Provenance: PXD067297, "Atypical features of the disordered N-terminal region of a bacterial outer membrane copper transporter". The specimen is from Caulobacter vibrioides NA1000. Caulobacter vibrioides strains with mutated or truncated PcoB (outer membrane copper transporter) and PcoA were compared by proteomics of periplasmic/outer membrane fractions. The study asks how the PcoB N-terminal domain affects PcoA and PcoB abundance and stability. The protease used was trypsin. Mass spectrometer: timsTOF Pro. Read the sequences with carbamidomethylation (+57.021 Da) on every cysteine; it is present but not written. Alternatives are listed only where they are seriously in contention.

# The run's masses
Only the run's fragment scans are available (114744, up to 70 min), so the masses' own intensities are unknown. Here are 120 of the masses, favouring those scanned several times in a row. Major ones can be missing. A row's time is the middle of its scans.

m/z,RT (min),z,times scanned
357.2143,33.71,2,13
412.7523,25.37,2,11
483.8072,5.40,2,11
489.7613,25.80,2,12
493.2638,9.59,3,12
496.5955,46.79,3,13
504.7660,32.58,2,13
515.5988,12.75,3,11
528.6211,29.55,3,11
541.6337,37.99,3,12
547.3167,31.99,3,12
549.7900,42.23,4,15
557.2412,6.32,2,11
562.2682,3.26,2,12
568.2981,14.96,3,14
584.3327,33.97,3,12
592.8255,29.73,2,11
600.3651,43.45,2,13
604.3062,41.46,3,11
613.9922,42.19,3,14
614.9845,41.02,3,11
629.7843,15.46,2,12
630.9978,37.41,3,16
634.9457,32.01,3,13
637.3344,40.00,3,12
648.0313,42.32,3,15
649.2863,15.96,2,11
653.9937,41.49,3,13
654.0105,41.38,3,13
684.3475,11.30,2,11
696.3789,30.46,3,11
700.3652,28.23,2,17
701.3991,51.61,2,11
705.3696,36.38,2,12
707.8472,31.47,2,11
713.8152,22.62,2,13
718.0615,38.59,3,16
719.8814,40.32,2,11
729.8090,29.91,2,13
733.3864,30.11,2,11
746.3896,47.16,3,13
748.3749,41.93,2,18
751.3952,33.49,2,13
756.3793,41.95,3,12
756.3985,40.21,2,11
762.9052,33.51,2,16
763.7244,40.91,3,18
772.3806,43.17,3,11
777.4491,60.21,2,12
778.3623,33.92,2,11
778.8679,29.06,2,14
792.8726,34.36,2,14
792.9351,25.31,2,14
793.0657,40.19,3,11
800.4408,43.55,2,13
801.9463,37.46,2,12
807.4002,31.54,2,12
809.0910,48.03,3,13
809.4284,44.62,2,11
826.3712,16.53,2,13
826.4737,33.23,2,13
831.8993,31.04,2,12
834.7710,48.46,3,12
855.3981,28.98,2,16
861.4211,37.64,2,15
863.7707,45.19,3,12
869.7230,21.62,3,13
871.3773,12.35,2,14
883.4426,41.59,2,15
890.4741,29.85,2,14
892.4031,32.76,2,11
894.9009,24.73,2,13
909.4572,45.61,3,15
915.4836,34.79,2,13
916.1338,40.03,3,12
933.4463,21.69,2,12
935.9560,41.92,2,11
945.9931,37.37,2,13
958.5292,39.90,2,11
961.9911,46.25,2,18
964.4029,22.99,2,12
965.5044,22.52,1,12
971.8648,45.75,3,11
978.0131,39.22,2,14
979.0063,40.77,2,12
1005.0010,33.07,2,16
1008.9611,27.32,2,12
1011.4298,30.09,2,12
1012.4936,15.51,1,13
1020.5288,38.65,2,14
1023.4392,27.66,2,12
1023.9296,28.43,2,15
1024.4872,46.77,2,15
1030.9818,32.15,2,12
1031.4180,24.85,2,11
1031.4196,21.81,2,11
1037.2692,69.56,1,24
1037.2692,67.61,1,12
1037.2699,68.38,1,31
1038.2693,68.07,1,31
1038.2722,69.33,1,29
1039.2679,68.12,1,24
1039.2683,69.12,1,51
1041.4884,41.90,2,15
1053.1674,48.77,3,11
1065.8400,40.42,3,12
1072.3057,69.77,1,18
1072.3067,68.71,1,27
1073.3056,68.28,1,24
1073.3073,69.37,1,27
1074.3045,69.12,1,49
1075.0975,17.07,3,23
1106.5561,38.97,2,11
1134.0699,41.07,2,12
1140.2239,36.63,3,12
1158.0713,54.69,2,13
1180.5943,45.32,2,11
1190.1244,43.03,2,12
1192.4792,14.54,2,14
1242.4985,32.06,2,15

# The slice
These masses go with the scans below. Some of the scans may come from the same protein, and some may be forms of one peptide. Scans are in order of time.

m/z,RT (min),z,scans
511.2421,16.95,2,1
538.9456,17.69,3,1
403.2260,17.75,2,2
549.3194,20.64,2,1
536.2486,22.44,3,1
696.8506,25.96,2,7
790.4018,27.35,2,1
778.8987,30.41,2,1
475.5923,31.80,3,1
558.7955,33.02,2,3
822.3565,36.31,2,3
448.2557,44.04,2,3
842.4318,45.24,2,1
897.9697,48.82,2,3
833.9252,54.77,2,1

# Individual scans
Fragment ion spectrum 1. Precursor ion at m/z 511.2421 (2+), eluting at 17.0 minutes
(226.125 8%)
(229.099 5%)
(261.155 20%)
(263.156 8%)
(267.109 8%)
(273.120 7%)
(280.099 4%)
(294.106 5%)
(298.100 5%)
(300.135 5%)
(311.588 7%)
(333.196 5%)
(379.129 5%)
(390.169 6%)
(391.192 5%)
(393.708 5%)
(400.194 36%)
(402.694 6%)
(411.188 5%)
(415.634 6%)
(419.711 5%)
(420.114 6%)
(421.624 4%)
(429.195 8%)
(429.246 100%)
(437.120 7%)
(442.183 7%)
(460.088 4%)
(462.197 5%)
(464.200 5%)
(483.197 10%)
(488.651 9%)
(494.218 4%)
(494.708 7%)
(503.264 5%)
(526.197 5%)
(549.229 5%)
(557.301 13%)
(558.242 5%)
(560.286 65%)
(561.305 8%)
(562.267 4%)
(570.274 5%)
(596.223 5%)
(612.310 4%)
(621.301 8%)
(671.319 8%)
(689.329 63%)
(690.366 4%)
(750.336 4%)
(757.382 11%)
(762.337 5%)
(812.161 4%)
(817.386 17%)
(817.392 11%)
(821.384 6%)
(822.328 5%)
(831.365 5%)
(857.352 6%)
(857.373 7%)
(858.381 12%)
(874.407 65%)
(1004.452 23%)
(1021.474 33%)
Identified fragments:
y3 261.155
y5 429.246
y6 560.286
y7 689.329
y8 817.386
y9 874.407
b4 462.197
y7-H2O 671.319
y8-H2O(2+) 400.194
y9-NH3 857.373
y9-NH3(2+) 429.195
precursor 1021.474
int(MP) 229.099
int(MPA) 300.135
Suggested sequence: FGQEMPAGGK
Certainty: confident
Competing matches: n/a

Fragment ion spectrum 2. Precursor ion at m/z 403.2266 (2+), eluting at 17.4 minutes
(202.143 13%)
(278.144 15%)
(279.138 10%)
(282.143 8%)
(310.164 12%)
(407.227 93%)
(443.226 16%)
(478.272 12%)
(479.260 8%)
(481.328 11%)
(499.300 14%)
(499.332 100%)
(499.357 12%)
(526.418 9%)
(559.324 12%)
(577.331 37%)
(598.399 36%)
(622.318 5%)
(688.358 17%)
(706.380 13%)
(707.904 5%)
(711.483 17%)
Identified fragments:
y3 407.227
y4 478.272
y5 577.331
y6 706.380
y6-H2O 688.358
Suggested sequence: VEVAPYK
Certainty: confident
Competing matches: n/a

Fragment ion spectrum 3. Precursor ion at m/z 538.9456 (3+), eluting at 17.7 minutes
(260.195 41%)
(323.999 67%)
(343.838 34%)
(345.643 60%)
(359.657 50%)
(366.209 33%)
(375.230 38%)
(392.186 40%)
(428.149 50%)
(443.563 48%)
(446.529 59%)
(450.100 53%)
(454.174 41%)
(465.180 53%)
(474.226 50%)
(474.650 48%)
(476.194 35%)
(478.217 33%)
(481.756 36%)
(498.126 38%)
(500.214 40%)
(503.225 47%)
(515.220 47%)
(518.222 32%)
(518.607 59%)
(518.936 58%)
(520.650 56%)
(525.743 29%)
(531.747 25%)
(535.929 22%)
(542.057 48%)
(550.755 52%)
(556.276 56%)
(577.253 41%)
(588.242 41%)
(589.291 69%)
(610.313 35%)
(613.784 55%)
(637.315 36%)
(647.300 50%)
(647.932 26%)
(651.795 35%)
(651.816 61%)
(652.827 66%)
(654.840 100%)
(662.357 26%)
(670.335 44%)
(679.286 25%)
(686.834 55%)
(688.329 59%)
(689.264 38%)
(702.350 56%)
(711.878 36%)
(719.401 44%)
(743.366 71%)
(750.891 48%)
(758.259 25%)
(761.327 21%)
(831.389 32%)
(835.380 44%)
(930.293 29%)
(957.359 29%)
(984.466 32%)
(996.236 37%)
Identified fragments: none
Suggested sequence: none found

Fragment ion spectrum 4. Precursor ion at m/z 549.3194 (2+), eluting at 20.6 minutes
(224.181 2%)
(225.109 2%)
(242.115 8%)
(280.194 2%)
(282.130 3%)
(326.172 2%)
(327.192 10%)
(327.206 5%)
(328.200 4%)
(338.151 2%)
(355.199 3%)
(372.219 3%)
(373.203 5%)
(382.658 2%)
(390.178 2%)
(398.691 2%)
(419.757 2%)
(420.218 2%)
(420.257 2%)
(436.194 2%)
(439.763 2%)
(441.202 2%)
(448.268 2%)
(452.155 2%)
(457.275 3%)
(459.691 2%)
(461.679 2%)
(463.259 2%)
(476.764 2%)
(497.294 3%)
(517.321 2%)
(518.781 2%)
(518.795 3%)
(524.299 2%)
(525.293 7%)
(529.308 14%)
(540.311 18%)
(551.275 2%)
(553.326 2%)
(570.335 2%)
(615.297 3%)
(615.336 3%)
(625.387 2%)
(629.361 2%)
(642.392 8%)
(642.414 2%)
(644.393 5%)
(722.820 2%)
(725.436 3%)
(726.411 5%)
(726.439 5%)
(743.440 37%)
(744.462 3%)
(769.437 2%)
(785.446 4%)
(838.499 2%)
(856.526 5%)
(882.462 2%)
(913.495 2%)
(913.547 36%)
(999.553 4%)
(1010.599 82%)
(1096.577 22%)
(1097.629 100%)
Identified fragments:
y3 373.203
y4 529.308
y5 642.392
y6 743.440
y6(2+) 372.219
y7 856.526
y8 913.547
y8(2+) 457.275
y9 1010.599
b3 242.115
b4 355.199
b7 725.436
y6-NH3 726.411
y7-H2O 838.499
y7-H2O(2+) 419.757
y7-NH3(2+) 420.257
y8-H2O(2+) 448.268
y9-NH3(2+) 497.294
precursor-H2O(2+) 540.311
precursor 1097.629
Suggested sequence: SPGLTLRPEK
Certainty: confident
Competing matches: n/a

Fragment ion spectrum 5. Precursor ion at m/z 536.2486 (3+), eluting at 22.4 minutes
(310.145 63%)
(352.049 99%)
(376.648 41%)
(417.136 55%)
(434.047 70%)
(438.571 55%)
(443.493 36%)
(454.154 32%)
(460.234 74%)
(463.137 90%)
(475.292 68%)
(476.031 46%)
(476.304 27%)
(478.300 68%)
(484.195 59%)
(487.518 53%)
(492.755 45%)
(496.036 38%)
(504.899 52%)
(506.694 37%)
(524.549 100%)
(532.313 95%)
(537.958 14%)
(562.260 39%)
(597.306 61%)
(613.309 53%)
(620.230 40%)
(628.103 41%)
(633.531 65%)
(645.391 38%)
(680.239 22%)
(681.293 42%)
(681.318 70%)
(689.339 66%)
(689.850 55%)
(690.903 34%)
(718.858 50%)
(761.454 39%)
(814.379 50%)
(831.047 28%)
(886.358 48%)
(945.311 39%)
Identified fragments: none
Suggested sequence: unidentified

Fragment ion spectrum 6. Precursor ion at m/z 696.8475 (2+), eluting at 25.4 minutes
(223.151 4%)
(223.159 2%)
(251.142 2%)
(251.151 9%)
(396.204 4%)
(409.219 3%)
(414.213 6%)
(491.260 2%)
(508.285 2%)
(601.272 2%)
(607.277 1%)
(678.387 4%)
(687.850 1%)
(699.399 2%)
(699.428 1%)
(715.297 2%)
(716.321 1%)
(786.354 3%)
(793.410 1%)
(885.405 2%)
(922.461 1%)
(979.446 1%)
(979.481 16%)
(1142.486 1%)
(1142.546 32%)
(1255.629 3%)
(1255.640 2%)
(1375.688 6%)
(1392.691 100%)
Identified fragments:
y3 409.219
y4 508.285
y6 678.387
y7 793.410
y8 922.461
y9 979.481
y10 1142.546
y11 1255.629
b2 251.151
b3 414.213
b6 715.297
b8 885.405
y4-NH3 491.260
b3-H2O 396.204
a2 223.159
precursor-H2O(2+) 687.850
precursor 1392.691
Suggested sequence: HLYGEDAVVYAR
Certainty: tentative
Competing matches: HIYGEDAVVYAR, tentative
These differ only by I and L, which have the same mass.

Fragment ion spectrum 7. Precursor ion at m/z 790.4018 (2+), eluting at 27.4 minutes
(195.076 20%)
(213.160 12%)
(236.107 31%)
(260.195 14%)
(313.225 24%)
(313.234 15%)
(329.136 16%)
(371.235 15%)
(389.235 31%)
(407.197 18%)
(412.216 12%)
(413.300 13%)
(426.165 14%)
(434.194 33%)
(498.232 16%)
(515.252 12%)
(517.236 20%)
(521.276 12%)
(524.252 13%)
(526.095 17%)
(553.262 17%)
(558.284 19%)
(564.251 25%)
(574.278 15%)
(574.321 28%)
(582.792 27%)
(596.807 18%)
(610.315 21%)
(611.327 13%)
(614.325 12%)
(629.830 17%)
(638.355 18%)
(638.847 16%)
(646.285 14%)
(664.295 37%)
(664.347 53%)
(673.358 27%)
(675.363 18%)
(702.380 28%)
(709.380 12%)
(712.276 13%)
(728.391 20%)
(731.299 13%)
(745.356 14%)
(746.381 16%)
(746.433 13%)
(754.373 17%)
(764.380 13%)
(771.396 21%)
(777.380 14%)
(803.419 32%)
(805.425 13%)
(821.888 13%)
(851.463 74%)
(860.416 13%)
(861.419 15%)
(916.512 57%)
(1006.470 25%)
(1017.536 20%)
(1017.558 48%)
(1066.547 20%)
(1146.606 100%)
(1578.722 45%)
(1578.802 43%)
Identified fragments:
y2 260.195
y3 389.235
y5 574.321
y6 702.380
y7 803.419
y8 916.512
y9 1017.558
y10 1146.606
y12(2+) 673.358
b6 664.295
b7 777.380
y3-H2O 371.235
y12-H2O(2+) 664.347
y13-NH3(2+) 746.381
b6-H2O 646.285
b8-H2O 860.416
Suggested sequence: AYAQETLTQANELK
Certainty: confident
Competing matches: n/a

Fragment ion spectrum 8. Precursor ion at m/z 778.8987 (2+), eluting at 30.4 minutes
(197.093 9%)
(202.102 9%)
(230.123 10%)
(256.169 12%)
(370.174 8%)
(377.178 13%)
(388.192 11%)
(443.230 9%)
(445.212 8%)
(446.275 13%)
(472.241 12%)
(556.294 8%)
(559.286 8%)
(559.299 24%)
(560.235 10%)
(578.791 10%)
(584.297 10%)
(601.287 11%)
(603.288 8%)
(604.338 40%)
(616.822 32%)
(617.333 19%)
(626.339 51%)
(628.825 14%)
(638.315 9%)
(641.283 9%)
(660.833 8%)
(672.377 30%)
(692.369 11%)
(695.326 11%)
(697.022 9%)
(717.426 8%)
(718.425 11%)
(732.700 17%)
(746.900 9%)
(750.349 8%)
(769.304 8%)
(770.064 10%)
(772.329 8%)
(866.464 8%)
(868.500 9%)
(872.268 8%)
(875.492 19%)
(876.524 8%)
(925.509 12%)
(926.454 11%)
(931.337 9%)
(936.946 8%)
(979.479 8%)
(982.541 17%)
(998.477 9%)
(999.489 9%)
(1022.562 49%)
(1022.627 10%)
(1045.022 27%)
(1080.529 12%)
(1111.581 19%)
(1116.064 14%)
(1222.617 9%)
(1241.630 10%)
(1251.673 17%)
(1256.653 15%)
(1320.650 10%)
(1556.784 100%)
Identified fragments:
y5 559.299
y6 672.377
y8 868.500
y9 925.509
y10 982.541
y11 1111.581
y11(2+) 556.294
b4 445.212
y12-H2O 1222.617
b10-H2O 979.479
Suggested sequence: AMLEEGGPVLAQGQR isolated at M+1
Certainty: fairly confident
Competing matches: n/a

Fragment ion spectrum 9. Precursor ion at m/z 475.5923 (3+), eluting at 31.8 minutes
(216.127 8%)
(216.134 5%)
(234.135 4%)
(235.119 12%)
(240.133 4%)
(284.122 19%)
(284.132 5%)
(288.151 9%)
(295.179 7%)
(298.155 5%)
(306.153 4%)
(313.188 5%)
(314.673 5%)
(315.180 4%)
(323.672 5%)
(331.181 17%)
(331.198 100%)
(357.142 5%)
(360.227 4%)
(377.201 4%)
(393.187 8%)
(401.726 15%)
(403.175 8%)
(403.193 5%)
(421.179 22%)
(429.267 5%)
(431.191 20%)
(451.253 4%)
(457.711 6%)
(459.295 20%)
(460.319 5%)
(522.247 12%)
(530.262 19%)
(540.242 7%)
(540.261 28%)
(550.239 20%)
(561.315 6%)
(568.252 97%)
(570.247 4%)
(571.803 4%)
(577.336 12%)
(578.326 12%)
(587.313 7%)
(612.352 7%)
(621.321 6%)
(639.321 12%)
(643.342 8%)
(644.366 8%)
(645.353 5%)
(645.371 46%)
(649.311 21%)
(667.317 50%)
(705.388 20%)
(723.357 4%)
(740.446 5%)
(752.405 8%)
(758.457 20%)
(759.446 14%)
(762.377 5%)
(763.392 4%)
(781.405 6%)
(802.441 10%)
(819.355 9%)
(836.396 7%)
Identified fragments:
y3 331.198
y4 459.295
y5 645.371
y6 758.457
y7(2+) 429.267
y11(2+) 644.366
b2 235.119
b3 306.153
b4 421.179
b5 568.252
b6 667.317
y2-H2O 216.134
y3-H2O 313.188
y5-NH3(2+) 314.673
y6-H2O 740.446
b4-H2O 403.175
b5-H2O 550.239
b6-H2O 649.311
b10-H2O(2+) 587.313
a4 393.187
int(PAD) 284.122
int(WK) 315.180
int(FVL) 360.227
int(PADF) 431.191
int(PADFV) 530.262
int(PADFVL) 643.342
Suggested sequence: HPADFVLWKPSK
Certainty: confident
Competing matches: n/a

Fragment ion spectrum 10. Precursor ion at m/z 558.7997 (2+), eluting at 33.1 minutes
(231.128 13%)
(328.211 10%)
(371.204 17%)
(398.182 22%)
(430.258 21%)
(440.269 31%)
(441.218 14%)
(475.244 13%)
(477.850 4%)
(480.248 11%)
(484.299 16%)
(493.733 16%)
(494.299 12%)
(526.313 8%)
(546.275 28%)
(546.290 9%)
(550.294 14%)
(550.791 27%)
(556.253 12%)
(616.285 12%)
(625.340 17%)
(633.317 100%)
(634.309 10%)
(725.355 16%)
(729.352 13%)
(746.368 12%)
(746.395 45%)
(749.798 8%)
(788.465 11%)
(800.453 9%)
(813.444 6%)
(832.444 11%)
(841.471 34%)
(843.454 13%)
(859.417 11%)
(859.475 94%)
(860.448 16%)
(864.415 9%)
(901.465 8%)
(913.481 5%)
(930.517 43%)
Identified fragments:
y3 475.244
y4 546.275
y5 633.317
y6 746.395
y7 859.475
y8 930.517
b3 371.204
b4 484.299
y5-NH3 616.285
y7-H2O 841.471
y8-NH3 913.481
precursor-NH3(2+) 550.294
Suggested sequence: WALLSAHYR
Certainty: confident
Competing matches: n/a

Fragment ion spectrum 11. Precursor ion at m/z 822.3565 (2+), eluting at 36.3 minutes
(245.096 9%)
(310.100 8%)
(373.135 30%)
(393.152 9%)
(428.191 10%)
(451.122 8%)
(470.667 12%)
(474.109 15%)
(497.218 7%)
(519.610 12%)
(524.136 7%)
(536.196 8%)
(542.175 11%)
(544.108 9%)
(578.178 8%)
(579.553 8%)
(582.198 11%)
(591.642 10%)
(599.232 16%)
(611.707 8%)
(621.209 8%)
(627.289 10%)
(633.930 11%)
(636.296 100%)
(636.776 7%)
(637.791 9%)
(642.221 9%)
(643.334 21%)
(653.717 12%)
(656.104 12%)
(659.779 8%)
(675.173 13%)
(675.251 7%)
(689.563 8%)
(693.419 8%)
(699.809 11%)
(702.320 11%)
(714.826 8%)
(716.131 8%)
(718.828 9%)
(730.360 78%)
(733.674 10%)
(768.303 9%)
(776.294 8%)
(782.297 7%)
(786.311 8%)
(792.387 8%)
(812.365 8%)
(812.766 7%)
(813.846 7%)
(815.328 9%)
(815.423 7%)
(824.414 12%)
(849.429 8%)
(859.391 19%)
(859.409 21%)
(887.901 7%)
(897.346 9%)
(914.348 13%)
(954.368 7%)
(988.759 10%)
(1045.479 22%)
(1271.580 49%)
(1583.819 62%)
Identified fragments:
y6 643.334
y7 730.360
y8 859.409
y9 1045.479
y11 1271.580
y11(2+) 636.296
b3 373.135
b5 599.232
b7 914.348
y11-H2O(2+) 627.289
b5-NH3 582.198
precursor-NH3(2+) 813.846
int(SPWG) 428.191
Suggested sequence: ENEPEWESPWGAGR
Certainty: fairly confident
Competing matches: n/a

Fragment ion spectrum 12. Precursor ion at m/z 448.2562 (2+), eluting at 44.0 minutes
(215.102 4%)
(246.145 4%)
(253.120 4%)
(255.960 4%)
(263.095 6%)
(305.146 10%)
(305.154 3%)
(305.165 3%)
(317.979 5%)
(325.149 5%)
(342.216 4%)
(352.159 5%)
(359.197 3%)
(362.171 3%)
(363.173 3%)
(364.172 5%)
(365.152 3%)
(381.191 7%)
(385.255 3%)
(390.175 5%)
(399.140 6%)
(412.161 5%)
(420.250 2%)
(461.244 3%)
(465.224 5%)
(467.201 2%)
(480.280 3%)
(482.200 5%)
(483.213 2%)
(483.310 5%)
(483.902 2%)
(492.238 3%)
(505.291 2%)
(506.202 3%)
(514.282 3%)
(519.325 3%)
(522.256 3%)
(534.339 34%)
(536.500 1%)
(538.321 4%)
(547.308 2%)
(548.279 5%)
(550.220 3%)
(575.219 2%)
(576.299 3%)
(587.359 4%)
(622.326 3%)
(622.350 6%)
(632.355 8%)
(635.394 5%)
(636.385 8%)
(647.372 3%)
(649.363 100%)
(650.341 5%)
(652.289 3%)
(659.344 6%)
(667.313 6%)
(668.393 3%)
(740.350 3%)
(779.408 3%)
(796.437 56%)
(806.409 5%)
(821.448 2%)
Identified fragments:
y4 534.339
y5 649.363
y6 796.437
b3 362.171
b4 461.244
y2-NH3 305.165
y6-NH3 779.408
int(DV) 215.102
Suggested sequence: VFDVLFR
Certainty: fairly confident
Competing matches: n/a

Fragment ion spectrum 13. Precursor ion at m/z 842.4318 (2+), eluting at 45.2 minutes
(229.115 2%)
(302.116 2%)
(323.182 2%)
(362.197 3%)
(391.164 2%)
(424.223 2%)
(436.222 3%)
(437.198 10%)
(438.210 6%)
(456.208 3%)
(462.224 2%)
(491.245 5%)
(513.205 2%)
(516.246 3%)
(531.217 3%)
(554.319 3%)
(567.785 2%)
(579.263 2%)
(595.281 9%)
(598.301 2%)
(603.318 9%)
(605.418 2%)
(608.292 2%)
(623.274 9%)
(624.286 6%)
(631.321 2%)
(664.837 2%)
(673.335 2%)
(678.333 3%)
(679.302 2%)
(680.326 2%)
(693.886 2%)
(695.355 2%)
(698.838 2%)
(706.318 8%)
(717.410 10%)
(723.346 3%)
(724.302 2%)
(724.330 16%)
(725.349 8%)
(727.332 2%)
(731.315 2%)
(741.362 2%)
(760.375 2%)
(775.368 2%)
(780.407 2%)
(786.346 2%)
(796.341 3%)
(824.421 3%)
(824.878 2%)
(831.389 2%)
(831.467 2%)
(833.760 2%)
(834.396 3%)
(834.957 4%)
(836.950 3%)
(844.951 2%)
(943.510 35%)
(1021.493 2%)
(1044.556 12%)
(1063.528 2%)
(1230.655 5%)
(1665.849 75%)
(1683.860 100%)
Identified fragments:
y3 362.197
y4 491.245
y6 717.410
y8 943.510
y9 1044.556
y10 1230.655
y11(2+) 673.335
b6 741.362
b4-H2O 436.222
b4-NH3 437.198
b5-NH3 623.274
b6-H2O 723.346
b6-NH3 724.330
b9-NH3 1063.528
precursor 1683.860
int(LDWT) 516.246
Suggested sequence: QPLDWTPELLEQSK
Certainty: confident
Competing matches: n/a

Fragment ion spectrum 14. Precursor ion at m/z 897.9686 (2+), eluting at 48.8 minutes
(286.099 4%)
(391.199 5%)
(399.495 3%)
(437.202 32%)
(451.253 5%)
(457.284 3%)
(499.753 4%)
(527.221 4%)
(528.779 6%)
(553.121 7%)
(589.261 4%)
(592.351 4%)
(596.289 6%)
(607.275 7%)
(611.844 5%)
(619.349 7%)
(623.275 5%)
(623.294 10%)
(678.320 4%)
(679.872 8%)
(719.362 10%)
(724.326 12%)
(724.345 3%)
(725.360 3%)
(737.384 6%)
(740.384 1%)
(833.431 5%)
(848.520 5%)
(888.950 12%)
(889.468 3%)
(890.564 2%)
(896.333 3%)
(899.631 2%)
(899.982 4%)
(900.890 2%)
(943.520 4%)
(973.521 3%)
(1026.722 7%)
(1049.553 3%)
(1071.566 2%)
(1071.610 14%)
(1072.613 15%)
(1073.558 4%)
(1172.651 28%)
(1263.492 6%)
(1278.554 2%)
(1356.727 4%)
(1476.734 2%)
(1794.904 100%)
Identified fragments:
y5 619.349
y9 1071.610
y10 1172.651
y11(2+) 679.872
y12(2+) 737.384
b4 437.202
b5 623.275
b6 724.326
y14-H2O(2+) 833.431
precursor-H2O(2+) 888.950
precursor-NH3(2+) 889.468
y9 13C 1072.613
Suggested sequence: (pyro)-QPLDWTPELLEQSKK
Certainty: fairly confident
Competing matches: n/a

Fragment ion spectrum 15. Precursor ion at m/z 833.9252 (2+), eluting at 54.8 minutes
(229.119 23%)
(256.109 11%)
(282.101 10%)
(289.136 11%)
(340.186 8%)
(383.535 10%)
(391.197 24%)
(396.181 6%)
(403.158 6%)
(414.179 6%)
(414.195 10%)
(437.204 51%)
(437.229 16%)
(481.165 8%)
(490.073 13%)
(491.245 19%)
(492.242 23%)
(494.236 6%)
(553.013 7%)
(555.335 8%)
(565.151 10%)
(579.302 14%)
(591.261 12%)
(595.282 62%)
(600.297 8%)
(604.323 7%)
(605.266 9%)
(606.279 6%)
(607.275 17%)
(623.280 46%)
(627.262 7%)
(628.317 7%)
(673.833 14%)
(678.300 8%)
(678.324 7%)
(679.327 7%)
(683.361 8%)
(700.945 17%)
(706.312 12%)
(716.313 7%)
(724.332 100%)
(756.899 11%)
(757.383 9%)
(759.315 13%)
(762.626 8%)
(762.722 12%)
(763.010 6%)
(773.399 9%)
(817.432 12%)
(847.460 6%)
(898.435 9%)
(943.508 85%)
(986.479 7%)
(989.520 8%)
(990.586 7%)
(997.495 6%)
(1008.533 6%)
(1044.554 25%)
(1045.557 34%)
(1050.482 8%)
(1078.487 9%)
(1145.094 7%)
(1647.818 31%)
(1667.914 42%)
Against scan 13, this peptide measures about 17.01 Da lighter. Shared peaks include scan 13's y4, y8 and y9. Shifted by that mass: that scan's b6 to 724.332.
Identified fragments:
y4 491.245
y5 604.323
y8 943.508
y9 1044.554
b4 437.204
b5 623.280
b6 724.332
b5-H2O 605.266
b6-H2O 706.312
a5 595.282
int(PEL) 340.186
int(DWT) 403.158
Suggested sequence: (pyro)-QPLDWTPELLEQSK
Certainty: fairly confident
Competing matches: n/a

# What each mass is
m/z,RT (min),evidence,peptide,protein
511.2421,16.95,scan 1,FGQEMPAGGK,ldpF
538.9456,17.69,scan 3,unlabelled,-
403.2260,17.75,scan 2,VEVAPYK,cysS
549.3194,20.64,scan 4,SPGLTLRPEK,ldpF
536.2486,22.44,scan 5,unlabelled,-
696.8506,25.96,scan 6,HLYGEDAVVYAR (I or L uncertain),cysS
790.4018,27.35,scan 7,AYAQETLTQANELK,ldpF
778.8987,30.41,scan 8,AMLEEGGPVLAQGQR isolated at M+1,Epoxide hydrolase (A0A0H3CE67)
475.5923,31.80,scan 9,HPADFVLWKPSK,cysS
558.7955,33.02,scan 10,WALLSAHYR,cysS
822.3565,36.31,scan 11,ENEPEWESPWGAGR,cysS
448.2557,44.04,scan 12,VFDVLFR,cysS
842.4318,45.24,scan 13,QPLDWTPELLEQSK,cysS
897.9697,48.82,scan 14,(pyro)-QPLDWTPELLEQSKK,cysS
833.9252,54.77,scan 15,(pyro)-QPLDWTPELLEQSK,cysS

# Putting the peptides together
- Scans 1, 4 and 7: 3 peptides of M23 family peptidoglycan-specific endopeptidase LdpF (ldpF, A0A0H3CDN2). These scans cover residues 195-208 and 240-259 of its 351 residues.
- Scans 2, 6, 9, 10, 11, 12, 13, 14 and 15: 8 peptides of Cysteine--tRNA ligase (cysS, B8GZS3). These scans cover residues 47-53, 57-68, 171-177, 179-204 and 294-317 of its 463 residues.